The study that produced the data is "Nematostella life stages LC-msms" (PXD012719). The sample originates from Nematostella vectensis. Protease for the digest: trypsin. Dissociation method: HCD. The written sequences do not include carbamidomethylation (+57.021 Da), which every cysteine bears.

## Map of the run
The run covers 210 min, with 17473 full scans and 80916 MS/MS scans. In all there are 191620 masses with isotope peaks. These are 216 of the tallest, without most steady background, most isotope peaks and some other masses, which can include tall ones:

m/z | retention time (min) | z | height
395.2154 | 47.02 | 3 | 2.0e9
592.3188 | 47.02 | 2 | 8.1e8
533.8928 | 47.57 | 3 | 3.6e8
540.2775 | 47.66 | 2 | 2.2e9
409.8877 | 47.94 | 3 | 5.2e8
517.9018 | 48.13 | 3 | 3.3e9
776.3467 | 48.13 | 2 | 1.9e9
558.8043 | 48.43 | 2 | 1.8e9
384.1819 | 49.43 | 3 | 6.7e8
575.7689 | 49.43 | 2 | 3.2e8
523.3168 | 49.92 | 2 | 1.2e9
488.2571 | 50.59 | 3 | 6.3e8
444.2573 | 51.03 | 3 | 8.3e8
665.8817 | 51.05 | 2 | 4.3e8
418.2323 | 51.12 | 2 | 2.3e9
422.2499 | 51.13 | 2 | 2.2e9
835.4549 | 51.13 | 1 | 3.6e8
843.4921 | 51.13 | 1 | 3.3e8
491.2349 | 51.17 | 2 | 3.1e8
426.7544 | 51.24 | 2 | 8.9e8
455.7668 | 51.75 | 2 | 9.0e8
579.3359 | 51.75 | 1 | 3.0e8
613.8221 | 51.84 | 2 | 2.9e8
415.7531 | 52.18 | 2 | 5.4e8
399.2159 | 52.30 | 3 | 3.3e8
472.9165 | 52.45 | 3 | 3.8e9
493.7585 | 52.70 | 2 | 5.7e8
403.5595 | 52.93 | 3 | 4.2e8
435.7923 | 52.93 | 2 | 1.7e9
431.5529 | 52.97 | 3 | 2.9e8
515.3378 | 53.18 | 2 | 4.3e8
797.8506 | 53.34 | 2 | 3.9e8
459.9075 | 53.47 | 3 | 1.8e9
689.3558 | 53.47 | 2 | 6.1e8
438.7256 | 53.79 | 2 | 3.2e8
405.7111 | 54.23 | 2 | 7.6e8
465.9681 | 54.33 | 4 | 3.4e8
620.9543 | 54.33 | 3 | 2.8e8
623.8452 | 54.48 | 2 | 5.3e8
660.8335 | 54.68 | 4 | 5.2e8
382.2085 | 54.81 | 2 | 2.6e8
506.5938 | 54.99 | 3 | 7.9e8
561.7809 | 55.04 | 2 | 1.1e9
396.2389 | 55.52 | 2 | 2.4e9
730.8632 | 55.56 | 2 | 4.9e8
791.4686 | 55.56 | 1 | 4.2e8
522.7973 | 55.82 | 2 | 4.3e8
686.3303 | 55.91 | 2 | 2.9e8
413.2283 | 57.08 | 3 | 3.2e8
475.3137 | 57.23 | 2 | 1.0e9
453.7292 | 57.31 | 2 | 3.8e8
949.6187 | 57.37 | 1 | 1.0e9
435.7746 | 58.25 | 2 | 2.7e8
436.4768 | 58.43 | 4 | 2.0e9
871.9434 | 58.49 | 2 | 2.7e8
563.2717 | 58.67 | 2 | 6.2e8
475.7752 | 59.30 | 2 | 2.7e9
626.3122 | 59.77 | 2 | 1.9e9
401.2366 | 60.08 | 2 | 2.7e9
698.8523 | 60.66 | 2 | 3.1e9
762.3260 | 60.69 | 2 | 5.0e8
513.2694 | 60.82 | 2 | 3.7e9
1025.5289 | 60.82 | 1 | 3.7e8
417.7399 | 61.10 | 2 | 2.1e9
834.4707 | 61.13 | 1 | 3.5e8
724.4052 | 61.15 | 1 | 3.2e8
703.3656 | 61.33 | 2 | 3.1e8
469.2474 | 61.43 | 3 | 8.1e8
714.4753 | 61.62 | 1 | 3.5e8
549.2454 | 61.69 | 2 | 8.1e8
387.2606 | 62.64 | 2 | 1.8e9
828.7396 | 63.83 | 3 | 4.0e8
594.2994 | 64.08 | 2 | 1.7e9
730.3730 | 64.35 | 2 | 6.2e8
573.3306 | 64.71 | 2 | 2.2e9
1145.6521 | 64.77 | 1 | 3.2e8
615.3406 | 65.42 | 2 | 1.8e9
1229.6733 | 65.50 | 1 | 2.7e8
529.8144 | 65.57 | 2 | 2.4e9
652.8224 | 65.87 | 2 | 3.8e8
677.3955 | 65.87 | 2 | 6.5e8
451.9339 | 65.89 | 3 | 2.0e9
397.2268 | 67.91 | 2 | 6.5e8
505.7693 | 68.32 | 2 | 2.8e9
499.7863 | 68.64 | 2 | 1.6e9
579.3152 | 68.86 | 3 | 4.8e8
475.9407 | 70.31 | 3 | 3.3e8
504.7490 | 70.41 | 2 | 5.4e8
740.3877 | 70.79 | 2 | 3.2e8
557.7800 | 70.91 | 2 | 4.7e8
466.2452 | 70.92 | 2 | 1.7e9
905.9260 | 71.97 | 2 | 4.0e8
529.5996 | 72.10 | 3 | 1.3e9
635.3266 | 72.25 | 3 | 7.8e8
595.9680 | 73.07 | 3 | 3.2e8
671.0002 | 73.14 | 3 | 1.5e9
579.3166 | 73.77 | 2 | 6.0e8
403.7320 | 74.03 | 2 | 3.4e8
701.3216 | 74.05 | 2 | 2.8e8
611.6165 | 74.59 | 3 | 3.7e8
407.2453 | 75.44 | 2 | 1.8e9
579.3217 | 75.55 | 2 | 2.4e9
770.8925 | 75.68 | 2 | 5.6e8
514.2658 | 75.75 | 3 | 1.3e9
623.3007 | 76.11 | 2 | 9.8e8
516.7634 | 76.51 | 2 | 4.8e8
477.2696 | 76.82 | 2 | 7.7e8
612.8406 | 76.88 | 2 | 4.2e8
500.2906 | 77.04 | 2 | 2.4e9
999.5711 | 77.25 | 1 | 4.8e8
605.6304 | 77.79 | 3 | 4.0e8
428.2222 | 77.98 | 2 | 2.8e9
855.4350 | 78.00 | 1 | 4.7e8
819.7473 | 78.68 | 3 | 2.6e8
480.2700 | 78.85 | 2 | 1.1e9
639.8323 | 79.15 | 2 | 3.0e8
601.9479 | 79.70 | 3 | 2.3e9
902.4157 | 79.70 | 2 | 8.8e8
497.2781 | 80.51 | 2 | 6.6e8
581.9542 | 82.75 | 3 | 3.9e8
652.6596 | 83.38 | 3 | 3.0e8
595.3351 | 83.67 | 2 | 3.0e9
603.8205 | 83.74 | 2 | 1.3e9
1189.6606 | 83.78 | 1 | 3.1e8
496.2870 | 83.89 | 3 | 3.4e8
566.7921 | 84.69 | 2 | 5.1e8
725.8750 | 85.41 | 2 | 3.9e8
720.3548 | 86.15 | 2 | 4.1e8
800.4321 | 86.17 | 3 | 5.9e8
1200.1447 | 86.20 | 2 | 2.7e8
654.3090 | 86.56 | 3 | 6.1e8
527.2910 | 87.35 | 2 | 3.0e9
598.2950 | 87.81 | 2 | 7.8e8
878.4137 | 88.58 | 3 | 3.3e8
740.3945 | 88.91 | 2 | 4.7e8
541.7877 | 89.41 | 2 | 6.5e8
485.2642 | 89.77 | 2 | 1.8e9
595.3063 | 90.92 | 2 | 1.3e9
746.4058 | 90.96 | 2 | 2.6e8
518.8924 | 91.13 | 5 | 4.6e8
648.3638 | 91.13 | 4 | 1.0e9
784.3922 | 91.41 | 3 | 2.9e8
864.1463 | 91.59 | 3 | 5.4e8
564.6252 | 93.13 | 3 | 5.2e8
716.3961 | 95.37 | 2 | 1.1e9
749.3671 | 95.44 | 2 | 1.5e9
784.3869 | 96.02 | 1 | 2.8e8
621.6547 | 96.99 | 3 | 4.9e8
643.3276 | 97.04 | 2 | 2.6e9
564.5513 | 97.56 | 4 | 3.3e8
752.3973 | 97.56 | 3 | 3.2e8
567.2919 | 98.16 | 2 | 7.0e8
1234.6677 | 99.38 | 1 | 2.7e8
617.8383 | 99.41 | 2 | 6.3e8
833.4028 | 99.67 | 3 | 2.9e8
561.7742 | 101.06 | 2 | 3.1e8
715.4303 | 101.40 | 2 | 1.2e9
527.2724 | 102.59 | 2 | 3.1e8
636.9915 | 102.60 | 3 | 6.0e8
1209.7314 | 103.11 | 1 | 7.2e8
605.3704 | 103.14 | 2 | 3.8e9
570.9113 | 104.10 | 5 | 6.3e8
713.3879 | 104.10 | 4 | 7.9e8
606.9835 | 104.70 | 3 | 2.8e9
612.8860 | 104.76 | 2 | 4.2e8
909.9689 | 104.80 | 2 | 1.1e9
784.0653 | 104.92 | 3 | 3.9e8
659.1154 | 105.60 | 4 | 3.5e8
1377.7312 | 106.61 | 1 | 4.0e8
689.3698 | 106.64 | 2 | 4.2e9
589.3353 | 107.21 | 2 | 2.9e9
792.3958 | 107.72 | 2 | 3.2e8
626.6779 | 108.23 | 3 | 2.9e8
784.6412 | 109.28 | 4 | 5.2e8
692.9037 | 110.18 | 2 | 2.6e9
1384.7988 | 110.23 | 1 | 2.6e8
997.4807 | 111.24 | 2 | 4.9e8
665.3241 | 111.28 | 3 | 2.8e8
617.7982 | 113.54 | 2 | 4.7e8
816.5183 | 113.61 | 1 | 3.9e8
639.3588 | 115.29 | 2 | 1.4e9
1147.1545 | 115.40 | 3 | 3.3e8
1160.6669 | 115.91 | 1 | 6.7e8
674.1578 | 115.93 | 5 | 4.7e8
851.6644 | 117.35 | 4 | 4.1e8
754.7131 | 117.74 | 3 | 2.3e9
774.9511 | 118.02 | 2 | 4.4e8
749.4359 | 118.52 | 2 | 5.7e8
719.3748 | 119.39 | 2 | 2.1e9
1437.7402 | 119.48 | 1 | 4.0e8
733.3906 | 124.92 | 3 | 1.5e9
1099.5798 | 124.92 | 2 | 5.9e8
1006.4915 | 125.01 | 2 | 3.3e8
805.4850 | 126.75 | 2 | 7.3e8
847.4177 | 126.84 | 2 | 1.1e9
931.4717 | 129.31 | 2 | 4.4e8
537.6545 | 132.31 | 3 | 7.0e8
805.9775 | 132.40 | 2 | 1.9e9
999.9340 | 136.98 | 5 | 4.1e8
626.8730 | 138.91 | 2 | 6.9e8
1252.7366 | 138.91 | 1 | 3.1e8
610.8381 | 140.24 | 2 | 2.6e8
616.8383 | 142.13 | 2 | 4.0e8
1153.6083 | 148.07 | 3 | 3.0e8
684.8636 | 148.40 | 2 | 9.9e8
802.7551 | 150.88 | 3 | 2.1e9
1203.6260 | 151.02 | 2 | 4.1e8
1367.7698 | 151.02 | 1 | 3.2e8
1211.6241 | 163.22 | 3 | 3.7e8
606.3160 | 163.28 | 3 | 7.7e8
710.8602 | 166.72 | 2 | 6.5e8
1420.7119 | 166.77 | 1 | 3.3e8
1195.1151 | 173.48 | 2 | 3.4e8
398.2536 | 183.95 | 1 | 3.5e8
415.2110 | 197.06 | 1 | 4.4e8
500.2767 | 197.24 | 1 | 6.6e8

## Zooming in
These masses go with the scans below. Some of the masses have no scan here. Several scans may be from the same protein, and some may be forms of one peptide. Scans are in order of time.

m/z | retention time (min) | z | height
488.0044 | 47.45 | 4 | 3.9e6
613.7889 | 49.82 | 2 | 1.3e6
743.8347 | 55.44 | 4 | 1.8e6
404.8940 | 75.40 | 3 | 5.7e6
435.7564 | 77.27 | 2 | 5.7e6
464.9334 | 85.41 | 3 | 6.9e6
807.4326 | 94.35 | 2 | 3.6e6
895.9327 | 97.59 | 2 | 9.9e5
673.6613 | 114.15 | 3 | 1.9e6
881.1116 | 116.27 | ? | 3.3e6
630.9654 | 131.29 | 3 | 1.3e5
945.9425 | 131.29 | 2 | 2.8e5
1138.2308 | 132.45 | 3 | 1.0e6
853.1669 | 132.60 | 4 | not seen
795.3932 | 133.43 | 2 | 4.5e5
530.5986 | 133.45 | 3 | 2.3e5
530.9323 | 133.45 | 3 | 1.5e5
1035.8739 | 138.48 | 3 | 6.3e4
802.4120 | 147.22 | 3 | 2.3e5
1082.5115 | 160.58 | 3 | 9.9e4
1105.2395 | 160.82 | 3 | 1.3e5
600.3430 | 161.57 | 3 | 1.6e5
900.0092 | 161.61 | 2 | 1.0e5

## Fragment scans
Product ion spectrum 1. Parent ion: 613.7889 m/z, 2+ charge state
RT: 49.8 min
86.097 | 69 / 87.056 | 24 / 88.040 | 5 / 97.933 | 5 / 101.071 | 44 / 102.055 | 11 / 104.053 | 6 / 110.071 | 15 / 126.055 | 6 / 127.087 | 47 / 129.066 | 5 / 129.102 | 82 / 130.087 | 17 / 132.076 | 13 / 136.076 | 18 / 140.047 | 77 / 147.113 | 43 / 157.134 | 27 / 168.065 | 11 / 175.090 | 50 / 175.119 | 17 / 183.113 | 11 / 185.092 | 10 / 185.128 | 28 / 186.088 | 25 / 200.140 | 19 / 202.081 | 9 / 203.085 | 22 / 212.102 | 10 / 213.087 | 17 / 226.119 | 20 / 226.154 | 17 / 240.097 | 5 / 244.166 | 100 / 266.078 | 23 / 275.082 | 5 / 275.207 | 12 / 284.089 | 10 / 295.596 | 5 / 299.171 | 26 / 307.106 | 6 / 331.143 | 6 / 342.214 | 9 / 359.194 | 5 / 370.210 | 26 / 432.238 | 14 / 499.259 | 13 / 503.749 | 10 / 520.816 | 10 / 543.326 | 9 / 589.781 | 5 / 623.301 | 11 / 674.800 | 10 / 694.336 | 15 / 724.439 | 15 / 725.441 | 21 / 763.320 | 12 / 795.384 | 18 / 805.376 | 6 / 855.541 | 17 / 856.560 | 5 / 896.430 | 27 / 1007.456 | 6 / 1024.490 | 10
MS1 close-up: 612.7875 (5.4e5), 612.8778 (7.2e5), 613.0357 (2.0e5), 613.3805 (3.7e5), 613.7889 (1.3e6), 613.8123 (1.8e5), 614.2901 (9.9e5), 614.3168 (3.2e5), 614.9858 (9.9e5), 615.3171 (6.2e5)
Peak identities: D immonium at 88.040; Q immonium at 101.071; M immonium at 104.053; y1-H2O at 129.102; y1-NH3 at 130.087; Y immonium at 136.076; y1 at 147.113; a2 at 175.090; b2 at 203.085; y2-H2O at 226.154; y2 at 244.166; b3 at 331.143; y3 at 359.194; y9-H2O++ at 503.749; y5 at 623.301; y6 at 694.336; y7 at 795.384; y8 at 896.430; y9-NH3 at 1007.456; y9 at 1024.490
Potential peptides:
1) AMQTTATYDPK [99%]
Source protein: Acyl-coenzyme A oxidase (NEMVEDRAFT_v1g237514, A7STV6)

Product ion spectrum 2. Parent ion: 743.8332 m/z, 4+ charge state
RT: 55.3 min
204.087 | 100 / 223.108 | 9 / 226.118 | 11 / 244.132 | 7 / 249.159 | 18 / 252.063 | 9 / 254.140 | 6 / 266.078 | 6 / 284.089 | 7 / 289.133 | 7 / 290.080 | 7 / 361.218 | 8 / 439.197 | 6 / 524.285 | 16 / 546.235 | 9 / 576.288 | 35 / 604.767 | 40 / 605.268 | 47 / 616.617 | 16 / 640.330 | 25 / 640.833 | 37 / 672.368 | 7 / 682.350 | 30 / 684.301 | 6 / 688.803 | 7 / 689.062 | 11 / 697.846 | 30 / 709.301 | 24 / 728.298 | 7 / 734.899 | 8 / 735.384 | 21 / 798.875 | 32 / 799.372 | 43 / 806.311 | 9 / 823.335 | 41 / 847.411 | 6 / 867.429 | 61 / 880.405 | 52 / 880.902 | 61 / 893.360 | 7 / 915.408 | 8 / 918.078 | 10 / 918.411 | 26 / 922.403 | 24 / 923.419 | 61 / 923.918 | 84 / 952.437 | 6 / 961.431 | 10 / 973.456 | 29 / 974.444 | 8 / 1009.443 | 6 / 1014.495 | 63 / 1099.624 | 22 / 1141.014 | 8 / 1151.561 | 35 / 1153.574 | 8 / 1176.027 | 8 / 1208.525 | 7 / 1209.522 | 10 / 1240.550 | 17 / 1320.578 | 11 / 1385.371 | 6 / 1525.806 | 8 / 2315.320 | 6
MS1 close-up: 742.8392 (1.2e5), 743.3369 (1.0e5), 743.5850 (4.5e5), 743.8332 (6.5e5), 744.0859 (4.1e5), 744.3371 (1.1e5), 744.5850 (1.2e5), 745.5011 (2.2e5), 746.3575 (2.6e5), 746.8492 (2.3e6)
Peak identities: no assignments
Potential peptides: not identified

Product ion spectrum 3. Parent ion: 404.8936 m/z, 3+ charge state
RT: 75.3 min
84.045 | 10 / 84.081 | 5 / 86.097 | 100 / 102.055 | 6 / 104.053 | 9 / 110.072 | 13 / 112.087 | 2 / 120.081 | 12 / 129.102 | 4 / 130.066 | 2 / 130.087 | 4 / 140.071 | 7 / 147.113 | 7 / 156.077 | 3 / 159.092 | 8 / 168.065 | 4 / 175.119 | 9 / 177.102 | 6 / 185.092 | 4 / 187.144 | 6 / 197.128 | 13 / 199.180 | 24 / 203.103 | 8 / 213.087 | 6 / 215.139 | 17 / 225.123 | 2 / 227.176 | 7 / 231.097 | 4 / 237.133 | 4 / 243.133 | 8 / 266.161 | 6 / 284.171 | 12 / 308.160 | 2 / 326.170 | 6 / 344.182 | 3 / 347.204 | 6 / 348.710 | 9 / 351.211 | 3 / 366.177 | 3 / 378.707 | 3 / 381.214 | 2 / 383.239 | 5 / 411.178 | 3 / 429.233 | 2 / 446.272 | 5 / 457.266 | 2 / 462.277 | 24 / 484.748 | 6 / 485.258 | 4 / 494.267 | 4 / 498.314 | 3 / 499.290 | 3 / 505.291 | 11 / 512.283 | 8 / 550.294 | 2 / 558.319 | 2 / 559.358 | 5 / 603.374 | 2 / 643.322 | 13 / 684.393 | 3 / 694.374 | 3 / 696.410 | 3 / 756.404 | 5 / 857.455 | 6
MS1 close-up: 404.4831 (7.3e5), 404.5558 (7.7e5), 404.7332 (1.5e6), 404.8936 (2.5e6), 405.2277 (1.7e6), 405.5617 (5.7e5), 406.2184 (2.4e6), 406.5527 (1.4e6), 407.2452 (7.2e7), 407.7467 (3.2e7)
Peak identities: E-H2O immonium at 84.045; L/I immonium at 86.097; a1 at 102.055; H immonium at 110.072; R-NH3 immonium at 112.087; W immonium at 159.092; y1 at 175.119; a2 at 215.139; b2-H2O at 225.123; b2 at 243.133; y3 at 347.204; y6++ at 348.710; internal SWH at 411.178; y4 at 446.272; y5 at 559.358; y6 at 696.410
Potential peptides:
1) ELSWHLVATR via the M+1 peak [70%]
Source protein: SET domain-containing protein (NEMVEDRAFT_v1g248598, A7T2D6), if the peptide is right

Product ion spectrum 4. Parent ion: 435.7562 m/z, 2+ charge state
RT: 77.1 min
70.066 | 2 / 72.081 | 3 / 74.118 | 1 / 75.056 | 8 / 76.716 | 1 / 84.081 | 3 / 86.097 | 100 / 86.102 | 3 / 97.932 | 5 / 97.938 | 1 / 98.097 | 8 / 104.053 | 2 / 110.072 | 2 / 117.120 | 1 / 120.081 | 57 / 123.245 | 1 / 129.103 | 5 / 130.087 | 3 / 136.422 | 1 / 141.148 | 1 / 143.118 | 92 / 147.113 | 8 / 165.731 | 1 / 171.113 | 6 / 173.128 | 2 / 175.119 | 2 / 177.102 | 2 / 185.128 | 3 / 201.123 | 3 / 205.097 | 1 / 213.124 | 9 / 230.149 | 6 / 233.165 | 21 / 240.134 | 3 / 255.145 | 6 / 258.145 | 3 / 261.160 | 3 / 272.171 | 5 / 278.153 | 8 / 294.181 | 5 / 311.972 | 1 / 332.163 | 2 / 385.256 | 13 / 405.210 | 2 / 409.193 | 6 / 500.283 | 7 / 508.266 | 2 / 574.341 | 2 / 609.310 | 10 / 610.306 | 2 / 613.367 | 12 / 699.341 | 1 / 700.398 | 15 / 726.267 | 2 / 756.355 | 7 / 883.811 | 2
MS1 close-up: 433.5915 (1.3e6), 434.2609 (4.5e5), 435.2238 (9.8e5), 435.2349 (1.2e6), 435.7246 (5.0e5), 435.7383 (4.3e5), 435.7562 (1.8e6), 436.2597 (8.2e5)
Peak identities: P immonium at 70.066; V immonium at 72.081; L/I immonium at 86.097; a2 at 143.118; b2 at 171.113; y1 at 175.119; a3 at 230.149; b3-H2O at 240.134; y2-NH3 at 255.145; b3 at 258.145; y2 at 272.171; y5 at 613.367; y6 at 700.398
Potential peptides:
1) AVSVLEPR [25%]
Source protein: Methyltransferase domain-containing protein (NEMVEDRAFT_v1g248028, A7SY09), if the peptide is right

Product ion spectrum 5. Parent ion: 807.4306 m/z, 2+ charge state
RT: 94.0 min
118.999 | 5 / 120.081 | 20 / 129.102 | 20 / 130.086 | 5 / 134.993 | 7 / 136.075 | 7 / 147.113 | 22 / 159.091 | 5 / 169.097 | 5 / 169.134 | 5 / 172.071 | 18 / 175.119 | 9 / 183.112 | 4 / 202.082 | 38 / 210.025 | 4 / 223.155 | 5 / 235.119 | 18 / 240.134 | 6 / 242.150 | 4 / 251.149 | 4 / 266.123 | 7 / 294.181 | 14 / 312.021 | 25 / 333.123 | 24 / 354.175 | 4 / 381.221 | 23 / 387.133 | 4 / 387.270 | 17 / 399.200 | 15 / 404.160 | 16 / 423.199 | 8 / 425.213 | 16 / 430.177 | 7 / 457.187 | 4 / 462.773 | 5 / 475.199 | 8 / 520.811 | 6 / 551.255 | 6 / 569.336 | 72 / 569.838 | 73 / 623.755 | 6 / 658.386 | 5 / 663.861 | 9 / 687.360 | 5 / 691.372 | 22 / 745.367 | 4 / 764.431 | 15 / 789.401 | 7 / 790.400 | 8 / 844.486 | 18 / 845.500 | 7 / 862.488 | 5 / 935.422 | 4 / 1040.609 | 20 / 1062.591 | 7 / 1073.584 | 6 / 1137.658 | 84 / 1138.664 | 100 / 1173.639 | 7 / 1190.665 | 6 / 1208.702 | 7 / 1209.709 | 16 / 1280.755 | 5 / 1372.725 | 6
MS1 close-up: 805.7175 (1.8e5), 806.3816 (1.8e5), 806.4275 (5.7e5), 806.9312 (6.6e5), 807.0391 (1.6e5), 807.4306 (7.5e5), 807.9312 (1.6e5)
Peak identities: y1 at 175.119; b2 at 202.082; internal AAP at 240.134; internal PPV at 294.181; b3 at 333.123; b4-NH3 at 387.133; y3 at 387.270; b4 at 404.160; b5-H2O at 457.187; b5 at 475.199; y10++ at 520.811; y11++ at 569.336; y11++ isotope at 569.838; y6 at 658.386; y8 at 844.486; y10 at 1040.609; y11 at 1137.658; y11 isotope at 1138.664; y12 at 1208.702; y12 isotope at 1209.709
Potential peptides:
1) SNMAAPPVSVGVDLVR via the M+2 peak [99%]
Source protein: Katanin p80 WD40 repeat-containing subunit B1 (KATNB1, A7SV12)

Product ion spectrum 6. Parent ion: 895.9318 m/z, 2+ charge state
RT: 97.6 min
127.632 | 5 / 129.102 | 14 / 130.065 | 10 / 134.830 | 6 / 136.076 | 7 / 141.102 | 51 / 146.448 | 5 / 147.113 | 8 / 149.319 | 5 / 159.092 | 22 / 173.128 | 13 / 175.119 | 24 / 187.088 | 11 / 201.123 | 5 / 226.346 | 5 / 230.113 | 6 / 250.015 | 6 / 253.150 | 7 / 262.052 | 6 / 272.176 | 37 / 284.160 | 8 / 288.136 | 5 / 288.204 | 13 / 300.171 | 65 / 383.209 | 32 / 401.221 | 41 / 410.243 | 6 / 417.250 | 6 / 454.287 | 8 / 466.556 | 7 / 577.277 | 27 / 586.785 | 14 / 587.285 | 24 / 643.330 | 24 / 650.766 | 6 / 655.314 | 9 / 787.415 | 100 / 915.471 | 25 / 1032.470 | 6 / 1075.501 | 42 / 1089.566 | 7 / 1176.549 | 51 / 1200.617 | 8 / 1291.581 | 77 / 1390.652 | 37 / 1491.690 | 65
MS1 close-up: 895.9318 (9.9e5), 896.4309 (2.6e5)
Peak identities: W immonium at 159.092; internal TV-CO at 173.128; y1 at 175.119; internal TV at 201.123; a2 at 272.176; internal WT at 288.136; y2 at 288.204; b2 at 300.171; b3-H2O at 383.209; b3 at 401.221; y3 at 417.250; y4 at 577.277; y6 at 787.415; y7 at 915.471; y8 at 1075.501; y9 at 1176.549; y10 at 1291.581; y11 at 1390.652; y12 at 1491.690
Potential peptides:
1) LWTVDTCQPICEIR [99%]
Source protein: Uncharacterized protein (NEMVEDRAFT_v1g85543, A7RL82)

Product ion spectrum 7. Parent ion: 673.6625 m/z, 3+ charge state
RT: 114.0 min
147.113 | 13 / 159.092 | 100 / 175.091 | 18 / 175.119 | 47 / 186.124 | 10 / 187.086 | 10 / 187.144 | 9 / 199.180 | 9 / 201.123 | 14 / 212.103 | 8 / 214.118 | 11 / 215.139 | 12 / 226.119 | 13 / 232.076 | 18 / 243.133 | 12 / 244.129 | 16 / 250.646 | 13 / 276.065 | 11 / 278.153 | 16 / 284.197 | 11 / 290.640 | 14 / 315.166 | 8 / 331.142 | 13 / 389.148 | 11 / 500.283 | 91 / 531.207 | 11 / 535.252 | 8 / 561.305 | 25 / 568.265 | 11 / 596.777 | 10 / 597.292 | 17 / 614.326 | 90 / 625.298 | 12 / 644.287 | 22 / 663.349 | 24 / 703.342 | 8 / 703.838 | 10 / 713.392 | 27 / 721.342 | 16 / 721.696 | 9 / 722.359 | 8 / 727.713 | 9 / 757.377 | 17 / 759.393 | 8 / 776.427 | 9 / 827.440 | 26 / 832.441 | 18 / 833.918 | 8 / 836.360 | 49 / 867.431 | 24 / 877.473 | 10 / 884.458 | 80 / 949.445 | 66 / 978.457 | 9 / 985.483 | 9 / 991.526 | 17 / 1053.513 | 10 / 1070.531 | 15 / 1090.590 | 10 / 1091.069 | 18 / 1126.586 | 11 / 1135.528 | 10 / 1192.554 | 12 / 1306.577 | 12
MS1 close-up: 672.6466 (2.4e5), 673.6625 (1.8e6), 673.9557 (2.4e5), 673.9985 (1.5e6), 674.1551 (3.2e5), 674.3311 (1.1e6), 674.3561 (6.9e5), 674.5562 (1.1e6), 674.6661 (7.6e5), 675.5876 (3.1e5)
Peak identities: W immonium at 159.092; y1 at 175.119; b2 at 186.124; internal NP at 212.103; internal NV at 214.118; y4++ at 250.646; internal CD at 276.065; internal ICD at 389.148; y4 at 500.283; b5 at 561.305; b9++ at 568.265; b10++ at 596.777; y5-NH3 at 597.292; y5 at 614.326; b12++ at 703.342; b12++ isotope at 703.838; y6 at 713.392; b6 at 721.342; y7 at 827.440; b7 at 836.360; y8-NH3 at 867.431; y8 at 884.458; b8 at 949.445; y9-NH3 at 1053.513; y9 at 1070.531; b9 at 1135.528; b10 at 1192.554; b11 at 1306.577
Potential peptides:
1) KGDFICDLWGNVNPIDR [99%]
Source protein: SET domain-containing protein (NEMVEDRAFT_v1g248598, A7T2D6)

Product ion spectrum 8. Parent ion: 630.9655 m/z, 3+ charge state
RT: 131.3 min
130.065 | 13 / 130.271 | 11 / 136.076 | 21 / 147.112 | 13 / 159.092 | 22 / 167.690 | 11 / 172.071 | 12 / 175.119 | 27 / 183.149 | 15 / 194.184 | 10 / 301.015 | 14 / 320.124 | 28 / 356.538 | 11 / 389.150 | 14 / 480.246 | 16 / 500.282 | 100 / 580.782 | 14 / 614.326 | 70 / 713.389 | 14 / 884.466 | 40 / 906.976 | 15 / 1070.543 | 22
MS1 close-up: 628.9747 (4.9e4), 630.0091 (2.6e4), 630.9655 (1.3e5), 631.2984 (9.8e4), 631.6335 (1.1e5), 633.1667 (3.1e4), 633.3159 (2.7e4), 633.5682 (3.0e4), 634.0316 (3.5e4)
Compared with scan 7, this peptide measures about 128.09 Da lighter. Shared peaks include that scan's y1, y4, y5, y6, y8 and y9.
Peak identities: W immonium at 159.092; internal GN at 172.071; y1 at 175.119; b3 at 320.124; internal ICD at 389.150; y4 at 500.282; y5 at 614.326; y6 at 713.389; y8 at 884.466; y9 at 1070.543
Potential peptides:
1) GDFICDLWGNVNPIDR [90%]
Source protein: SET domain-containing protein (NEMVEDRAFT_v1g248598, A7T2D6)

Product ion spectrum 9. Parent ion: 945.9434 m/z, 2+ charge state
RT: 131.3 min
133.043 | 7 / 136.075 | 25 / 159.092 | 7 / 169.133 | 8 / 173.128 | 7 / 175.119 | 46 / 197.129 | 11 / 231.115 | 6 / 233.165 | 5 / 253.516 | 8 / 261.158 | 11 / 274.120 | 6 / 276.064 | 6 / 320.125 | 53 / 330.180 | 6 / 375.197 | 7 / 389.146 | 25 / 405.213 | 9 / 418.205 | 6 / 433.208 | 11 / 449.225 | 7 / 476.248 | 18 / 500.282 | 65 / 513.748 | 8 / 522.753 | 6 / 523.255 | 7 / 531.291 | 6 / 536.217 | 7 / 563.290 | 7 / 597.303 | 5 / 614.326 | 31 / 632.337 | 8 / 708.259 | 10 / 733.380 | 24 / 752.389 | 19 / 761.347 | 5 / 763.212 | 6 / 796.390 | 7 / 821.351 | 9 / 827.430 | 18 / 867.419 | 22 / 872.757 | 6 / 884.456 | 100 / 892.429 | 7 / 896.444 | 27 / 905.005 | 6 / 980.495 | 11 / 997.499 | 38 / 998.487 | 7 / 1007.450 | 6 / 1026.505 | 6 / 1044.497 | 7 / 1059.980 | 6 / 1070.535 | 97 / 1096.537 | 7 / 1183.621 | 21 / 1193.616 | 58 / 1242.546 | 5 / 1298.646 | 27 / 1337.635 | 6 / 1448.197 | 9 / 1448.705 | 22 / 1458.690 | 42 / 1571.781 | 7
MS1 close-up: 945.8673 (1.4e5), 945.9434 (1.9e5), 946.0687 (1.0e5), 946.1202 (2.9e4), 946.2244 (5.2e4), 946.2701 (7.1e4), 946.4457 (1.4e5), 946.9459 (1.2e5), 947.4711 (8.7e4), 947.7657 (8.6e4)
The same neutral mass as scan 8, in a different charge state and at about the same time. The peaks in common include that scan's b3, y1, y4, y5, y8 and y9.
Peak identities: C(cam) immonium at 133.043; W immonium at 159.092; y1 at 175.119; internal FI-CO at 233.165; internal FI at 261.158; internal IC at 274.120; internal CD at 276.064; b3 at 320.125; internal ICD at 389.146; a4 at 405.213; b4 at 433.208; y4 at 500.282; internal DFIC at 536.217; y5-NH3 at 597.303; y5 at 614.326; b6 at 708.259; b7 at 821.351; y7 at 827.430; y8 at 884.456; y9 at 1070.535; y10 at 1183.621; y11 at 1298.646; y12 at 1458.690
Potential peptides:
1) GDFICDLWGNVNPIDR [99%]
Source protein: SET domain-containing protein (NEMVEDRAFT_v1g248598, A7T2D6)

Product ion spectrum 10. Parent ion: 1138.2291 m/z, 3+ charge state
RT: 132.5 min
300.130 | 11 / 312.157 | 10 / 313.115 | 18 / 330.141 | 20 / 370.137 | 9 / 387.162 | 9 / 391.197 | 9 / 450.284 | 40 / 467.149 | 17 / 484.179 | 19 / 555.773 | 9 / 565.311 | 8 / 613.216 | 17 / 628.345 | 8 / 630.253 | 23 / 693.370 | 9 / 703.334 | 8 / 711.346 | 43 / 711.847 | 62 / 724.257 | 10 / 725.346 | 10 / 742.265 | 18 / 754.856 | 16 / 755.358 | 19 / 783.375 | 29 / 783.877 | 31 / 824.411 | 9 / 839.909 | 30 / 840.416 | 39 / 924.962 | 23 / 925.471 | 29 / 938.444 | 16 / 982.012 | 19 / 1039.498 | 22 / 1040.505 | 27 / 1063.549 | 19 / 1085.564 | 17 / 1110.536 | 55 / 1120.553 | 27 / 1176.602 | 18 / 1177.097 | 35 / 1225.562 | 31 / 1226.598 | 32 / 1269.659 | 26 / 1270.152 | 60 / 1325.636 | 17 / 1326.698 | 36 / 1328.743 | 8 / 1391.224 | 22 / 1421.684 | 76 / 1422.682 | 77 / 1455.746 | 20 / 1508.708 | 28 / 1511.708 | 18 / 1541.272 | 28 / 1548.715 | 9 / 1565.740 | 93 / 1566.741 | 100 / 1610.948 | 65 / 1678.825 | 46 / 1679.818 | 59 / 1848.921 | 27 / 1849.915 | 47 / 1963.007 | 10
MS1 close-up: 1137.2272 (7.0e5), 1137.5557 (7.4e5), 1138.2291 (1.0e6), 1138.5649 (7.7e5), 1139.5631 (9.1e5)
Peak identities: internal NQG at 300.130; internal PVD at 312.157; b3-NH3 at 313.115; b3 at 330.141; b4-NH3 at 370.137; b4 at 387.162; internal DFK at 391.197; y3 at 450.284; b5-NH3 at 484.179; y9++ at 555.773; y4 at 565.311; b6-NH3 at 613.216; b6 at 630.253; y5 at 693.370; y12++ at 711.346; y12++ isotope at 711.847; b7-NH3 at 742.265; y13++ at 754.856; y13++ isotope at 755.358; y14++ at 783.375; y14++ isotope at 783.877; y6 at 824.411; y15++ at 839.909; y15++ isotope at 840.416; y17++ at 924.962; y17++ isotope at 925.471; y7 at 938.444; y8 at 1039.498; y8 isotope at 1040.505; y9 at 1110.536; y20++ at 1120.553; y21++ at 1177.097; y10 at 1225.562; y23++ at 1270.152; y24++ at 1326.698; y25++ at 1391.224; y12 at 1421.684; y12 isotope at 1422.682; y26++ at 1455.746; y13 at 1508.708; y28++ at 1541.272; y14-NH3 at 1548.715; y14 at 1565.740; y14 isotope at 1566.741; y15 at 1678.825; y15 isotope at 1679.818; y17 at 1848.921; y17 isotope at 1849.915
Potential peptides:
1) SNQGNEELSVIN[Deamidated]YLGIIGSPVDATNMQDFKR via the M+2 peak [90%]
Source protein: Thioredoxin-like protein 1 (NEMVEDRAFT_v1g165919, A7S3A4)

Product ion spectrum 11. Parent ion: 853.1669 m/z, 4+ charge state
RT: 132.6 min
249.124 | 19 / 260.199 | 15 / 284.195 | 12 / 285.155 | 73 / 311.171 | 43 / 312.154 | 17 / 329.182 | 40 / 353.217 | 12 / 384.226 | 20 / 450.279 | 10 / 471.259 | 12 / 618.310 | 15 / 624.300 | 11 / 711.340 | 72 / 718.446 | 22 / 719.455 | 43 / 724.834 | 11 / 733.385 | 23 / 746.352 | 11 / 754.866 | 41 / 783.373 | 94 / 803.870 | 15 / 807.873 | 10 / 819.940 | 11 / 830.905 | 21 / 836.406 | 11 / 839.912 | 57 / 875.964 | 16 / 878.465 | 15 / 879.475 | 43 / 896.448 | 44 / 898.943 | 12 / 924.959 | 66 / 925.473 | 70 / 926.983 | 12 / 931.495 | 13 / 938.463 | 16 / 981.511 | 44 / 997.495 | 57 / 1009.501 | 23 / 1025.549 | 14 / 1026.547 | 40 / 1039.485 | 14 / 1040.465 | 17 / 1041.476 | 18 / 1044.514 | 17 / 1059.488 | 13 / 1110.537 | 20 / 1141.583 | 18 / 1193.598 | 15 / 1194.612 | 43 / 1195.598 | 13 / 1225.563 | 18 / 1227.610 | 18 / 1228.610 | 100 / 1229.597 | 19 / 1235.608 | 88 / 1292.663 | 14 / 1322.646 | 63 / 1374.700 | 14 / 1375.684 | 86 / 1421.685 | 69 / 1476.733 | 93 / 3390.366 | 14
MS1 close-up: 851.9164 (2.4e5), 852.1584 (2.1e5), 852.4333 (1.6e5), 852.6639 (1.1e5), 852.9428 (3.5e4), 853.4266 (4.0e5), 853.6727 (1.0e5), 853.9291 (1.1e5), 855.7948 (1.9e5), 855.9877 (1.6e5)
Peak identities: internal LGI at 284.195; internal PVD at 312.154; y3 at 450.279; y12++ at 711.340; y13-NH3++ at 746.352; y13++ at 754.866; y14++ at 783.373; y15-H2O++ at 830.905; y15++ at 839.912; y16++ at 896.448; y17++ at 924.959; y7 at 938.463; y18++ at 981.511; y8 at 1039.485; b10-H2O at 1040.465; b10-H2O isotope at 1041.476; y9 at 1110.537; y10 at 1225.563; y12 at 1421.685
Potential peptides:
1) SNQGNEELSVINYLGIIGSPVDATNMQDFKR [90%]
Source protein: Thioredoxin-like protein 1 (NEMVEDRAFT_v1g165919, A7S3A4)

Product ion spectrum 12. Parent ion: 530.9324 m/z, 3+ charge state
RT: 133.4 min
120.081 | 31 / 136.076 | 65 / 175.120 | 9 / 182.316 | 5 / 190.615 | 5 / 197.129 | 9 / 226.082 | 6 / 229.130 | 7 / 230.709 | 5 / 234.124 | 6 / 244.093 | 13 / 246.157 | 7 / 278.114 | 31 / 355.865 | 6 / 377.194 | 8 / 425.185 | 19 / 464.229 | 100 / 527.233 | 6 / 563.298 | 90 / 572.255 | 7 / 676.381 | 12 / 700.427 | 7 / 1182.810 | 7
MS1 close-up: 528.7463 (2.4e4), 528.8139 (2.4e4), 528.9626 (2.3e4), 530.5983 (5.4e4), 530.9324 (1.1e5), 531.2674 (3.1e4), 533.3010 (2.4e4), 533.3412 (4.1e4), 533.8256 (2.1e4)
Peak identities: F immonium at 120.081; Y immonium at 136.076; y1 at 175.120; internal NE-H2O at 226.082; y2-NH3 at 229.130; internal NE at 244.093; y2 at 246.157; b2 at 278.114; y3 at 377.194; b3 at 425.185; y4 at 464.229; y5 at 563.298; b4 at 572.255; y6 at 676.381
Potential peptides:
1) YNFFVNELVSMAR via the M+1 peak [99%]
Source protein: Methyltransferase domain-containing protein (NEMVEDRAFT_v1g248028, A7SY09)

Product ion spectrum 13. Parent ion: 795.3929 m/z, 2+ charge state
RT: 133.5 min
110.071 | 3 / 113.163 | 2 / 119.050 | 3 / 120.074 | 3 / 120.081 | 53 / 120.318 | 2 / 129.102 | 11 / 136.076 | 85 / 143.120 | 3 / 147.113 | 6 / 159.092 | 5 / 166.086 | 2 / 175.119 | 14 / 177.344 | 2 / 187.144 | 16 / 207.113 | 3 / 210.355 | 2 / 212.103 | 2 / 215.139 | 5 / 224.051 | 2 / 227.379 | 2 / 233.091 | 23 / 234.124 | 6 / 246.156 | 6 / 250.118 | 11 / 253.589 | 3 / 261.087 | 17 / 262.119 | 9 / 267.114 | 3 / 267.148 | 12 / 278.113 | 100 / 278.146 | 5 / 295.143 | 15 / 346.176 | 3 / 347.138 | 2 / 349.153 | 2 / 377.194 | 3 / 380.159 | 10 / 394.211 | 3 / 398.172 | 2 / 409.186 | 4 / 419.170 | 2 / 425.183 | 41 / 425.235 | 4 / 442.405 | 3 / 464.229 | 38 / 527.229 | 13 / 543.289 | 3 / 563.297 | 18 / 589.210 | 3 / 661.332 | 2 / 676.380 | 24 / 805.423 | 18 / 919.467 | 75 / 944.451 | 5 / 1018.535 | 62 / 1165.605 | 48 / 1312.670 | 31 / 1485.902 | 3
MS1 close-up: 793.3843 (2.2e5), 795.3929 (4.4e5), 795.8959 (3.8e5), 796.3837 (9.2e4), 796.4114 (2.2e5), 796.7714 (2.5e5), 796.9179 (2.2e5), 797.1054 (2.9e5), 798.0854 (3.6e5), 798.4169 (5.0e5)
Peak identities: F immonium at 120.081; Y immonium at 136.076; y1 at 175.119; internal NF-CO at 234.124; y2 at 246.156; a2 at 250.118; b2-NH3 at 261.087; internal NF at 262.119; internal FF-CO at 267.148; b2 at 278.113; internal FF at 295.143; y3 at 377.194; y7-H2O++ at 394.211; internal NFF at 409.186; b3 at 425.183; y4 at 464.229; y5 at 563.297; y6 at 676.380; y7 at 805.423; y8 at 919.467; y9 at 1018.535; y10 at 1165.605; y11 at 1312.670
Potential peptides:
1) YNFFVNELVSMAR [99%]
Source protein: Methyltransferase domain-containing protein (NEMVEDRAFT_v1g248028, A7SY09)

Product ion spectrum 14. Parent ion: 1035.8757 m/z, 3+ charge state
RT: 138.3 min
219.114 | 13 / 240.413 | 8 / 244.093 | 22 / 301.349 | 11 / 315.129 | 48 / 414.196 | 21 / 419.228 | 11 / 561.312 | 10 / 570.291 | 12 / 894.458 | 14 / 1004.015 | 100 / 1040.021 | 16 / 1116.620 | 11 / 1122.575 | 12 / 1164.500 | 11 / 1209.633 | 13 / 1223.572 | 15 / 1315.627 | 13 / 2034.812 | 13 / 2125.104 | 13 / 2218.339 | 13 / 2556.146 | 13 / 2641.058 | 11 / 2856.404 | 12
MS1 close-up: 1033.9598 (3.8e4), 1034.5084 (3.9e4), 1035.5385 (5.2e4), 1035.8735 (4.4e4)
Peak identities: b2 at 244.093; b3 at 315.129; b4 at 414.196; internal PPDFI at 570.291; y9-H2O at 894.458; y19++ at 1004.015; y11 at 1122.575; y12 at 1209.633
Potential peptides:
1) DQAVILSDAIAPPDFILDSPIGLSNGEAHK via the M+2 peak [60%]
Source protein: Acyl-coenzyme A oxidase (NEMVEDRAFT_v1g237514, A7STV6), if the peptide is right

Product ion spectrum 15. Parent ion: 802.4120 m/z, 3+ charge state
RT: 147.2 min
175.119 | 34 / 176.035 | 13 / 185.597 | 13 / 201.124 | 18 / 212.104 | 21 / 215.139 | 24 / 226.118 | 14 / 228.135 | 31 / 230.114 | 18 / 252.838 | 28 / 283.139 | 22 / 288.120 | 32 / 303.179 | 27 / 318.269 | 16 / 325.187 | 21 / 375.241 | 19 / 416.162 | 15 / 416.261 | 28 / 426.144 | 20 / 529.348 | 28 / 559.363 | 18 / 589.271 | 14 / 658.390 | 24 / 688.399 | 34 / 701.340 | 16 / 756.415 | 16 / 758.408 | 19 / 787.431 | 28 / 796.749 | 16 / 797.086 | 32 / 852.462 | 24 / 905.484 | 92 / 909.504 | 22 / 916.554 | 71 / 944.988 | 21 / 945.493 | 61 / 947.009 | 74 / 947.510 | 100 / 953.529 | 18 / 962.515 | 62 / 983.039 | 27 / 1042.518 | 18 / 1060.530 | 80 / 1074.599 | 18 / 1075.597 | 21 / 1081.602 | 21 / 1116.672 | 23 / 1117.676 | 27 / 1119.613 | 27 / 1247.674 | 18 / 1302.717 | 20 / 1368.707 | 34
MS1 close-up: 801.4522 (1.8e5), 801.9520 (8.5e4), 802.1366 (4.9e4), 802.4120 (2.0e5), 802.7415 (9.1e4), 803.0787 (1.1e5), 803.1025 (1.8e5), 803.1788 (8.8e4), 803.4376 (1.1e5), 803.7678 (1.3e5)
Peak identities: y1 at 175.119; b3-H2O at 212.104; b3 at 230.114; internal SAE at 288.120; y2 at 303.179; b4-H2O at 325.187; y3 at 416.261; y4 at 529.348; y5 at 658.390; y6 at 787.431; y17++ at 944.988; y8 at 945.493; y9-H2O at 1042.518; y9 at 1060.530
Potential peptides:
1) GATISSPLGSVDFLDSAEEILQR [90%]
Source protein: Acyl-coenzyme A oxidase (NEMVEDRAFT_v1g237514, A7STV6)

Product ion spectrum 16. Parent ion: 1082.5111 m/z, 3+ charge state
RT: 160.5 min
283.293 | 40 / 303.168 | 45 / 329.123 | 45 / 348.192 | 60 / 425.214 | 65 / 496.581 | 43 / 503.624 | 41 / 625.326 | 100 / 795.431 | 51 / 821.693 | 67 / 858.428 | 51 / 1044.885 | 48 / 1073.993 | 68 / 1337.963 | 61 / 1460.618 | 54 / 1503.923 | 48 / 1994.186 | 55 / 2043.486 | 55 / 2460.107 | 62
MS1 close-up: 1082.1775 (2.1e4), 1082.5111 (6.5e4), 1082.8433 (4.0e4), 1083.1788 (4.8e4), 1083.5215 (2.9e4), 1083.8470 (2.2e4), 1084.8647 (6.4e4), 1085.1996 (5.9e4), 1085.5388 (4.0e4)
Peak identities: b3 at 348.192; y3 at 425.214; y5 at 625.326; y7 at 795.431; y18++ at 1073.993
Potential peptides:
1) SIFYFPETLPQMFNMQQMESGISLYSR via the M+1 peak [60%]
Source protein: Heat shock protein 75 kDa, mitochondrial (NEMVEDRAFT_v1g162107, A7RS03), if the peptide is right

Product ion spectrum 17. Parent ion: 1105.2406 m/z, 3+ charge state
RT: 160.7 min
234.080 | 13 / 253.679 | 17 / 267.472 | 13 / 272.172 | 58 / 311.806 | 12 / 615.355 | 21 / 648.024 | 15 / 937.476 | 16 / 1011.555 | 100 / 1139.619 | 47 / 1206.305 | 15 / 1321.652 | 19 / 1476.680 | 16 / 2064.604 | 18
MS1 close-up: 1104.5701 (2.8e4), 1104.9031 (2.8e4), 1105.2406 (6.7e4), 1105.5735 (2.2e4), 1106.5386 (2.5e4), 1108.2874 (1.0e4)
Peak identities: y2 at 272.172; y5 at 615.355; y8 at 1011.555; y9 at 1139.619
Potential peptides:
1) YSNFVGFPIYLNGVCINTIQPLWTLEPR via the M+2 peak [50%]
2) YSNFVGFPIYLN[Deamidated]GVCINTIQPLWTLEPR via the M+1 peak [5%]
Source protein: Heat shock protein 75 kDa, mitochondrial (NEMVEDRAFT_v1g162107, A7RS03), if the peptide is right

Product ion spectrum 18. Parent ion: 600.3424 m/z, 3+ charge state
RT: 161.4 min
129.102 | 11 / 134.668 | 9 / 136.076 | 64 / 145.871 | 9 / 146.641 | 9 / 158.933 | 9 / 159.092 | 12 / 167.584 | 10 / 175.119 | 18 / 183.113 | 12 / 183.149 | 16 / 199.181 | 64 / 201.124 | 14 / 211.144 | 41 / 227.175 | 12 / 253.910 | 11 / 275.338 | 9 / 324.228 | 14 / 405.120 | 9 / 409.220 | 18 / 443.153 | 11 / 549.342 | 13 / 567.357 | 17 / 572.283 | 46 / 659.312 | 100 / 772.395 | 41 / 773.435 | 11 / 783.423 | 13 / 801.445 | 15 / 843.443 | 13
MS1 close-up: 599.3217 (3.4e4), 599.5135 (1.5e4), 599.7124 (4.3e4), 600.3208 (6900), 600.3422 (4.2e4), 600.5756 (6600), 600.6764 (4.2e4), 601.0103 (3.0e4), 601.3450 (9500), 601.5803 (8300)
Peak identities: Y immonium at 136.076; y1 at 175.119; internal LS-H2O at 183.113; internal IP-CO at 183.149; a2 at 199.181; internal LS at 201.124; internal IP at 211.144; b2 at 227.175; b3 at 324.228; y3 at 409.220; y4 at 572.283; y5 at 659.312; y6 at 772.395; y7 at 843.443
Potential peptides:
1) LIPLLAATYALSYFSR [99%]
Source protein: Acyl-coenzyme A oxidase (NEMVEDRAFT_v1g237514, A7STV6)

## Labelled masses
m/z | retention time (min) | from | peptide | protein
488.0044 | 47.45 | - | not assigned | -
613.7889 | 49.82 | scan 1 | AMQTTATYDPK | Acyl-coenzyme A oxidase (A7STV6)
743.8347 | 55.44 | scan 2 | not assigned | -
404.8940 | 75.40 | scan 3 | ELSWHLVATR via the M+1 peak (uncertain) | SET domain-containing protein (A7T2D6), if the peptide is right
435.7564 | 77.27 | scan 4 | AVSVLEPR (only a guess) | Methyltransferase domain-containing protein (A7SY09), if the peptide is right
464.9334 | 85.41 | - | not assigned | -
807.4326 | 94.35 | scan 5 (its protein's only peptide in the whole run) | SNMAAPPVSVGVDLVR via the M+2 peak | KATNB1 (rests on one peptide)
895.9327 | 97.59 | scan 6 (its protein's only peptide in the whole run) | LWTVDTCQPICEIR | Uncharacterized protein (A7RL82) (rests on one peptide)
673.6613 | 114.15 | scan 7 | KGDFICDLWGNVNPIDR | SET domain-containing protein (A7T2D6)
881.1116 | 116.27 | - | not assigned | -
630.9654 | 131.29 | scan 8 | GDFICDLWGNVNPIDR | SET domain-containing protein (A7T2D6)
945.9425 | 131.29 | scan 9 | GDFICDLWGNVNPIDR | SET domain-containing protein (A7T2D6)
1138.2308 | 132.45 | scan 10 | SNQGNEELSVIN[Deamidated]YLGIIGSPVDATNMQDFKR via the M+2 peak | Thioredoxin-like protein 1 (A7S3A4)
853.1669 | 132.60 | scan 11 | SNQGNEELSVINYLGIIGSPVDATNMQDFKR | Thioredoxin-like protein 1 (A7S3A4)
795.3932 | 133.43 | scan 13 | YNFFVNELVSMAR | Methyltransferase domain-containing protein (A7SY09)
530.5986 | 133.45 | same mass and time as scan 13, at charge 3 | YNFFVNELVSMAR | Methyltransferase domain-containing protein (A7SY09)
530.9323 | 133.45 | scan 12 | YNFFVNELVSMAR via the M+1 peak | Methyltransferase domain-containing protein (A7SY09)
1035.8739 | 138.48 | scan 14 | DQAVILSDAIAPPDFILDSPIGLSNGEAHK via the M+2 peak (uncertain) | Acyl-coenzyme A oxidase (A7STV6), if the peptide is right
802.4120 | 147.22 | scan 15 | GATISSPLGSVDFLDSAEEILQR | Acyl-coenzyme A oxidase (A7STV6)
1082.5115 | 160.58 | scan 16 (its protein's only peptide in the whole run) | SIFYFPETLPQMFNMQQMESGISLYSR via the M+1 peak (uncertain) | Heat shock protein 75 kDa, mitochondrial (A7RS03), if the peptide is right (rests on one peptide)
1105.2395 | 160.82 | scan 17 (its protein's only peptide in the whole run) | YSNFVGFPIYLNGVCINTIQPLWTLEPR via the M+2 peak (uncertain) | Heat shock protein 75 kDa, mitochondrial (A7RS03), if the peptide is right (rests on one peptide)
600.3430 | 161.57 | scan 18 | LIPLLAATYALSYFSR | Acyl-coenzyme A oxidase (A7STV6)
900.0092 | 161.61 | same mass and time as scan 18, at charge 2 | LIPLLAATYALSYFSR | Acyl-coenzyme A oxidase (A7STV6)

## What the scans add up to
- Scans 1, 15 and 18: 3 peptides of Acyl-coenzyme A oxidase (NEMVEDRAFT_v1g237514, A7STV6). These scans cover residues 169-179, 356-371 and 475-497 of its 695 residues. Scan 14 may belong here too.
- Scans 7, 8 and 9: 2 peptides of SET domain-containing protein (NEMVEDRAFT_v1g248598, A7T2D6). These scans cover residues 29-45 of its 163 residues. Scan 3 may belong here too.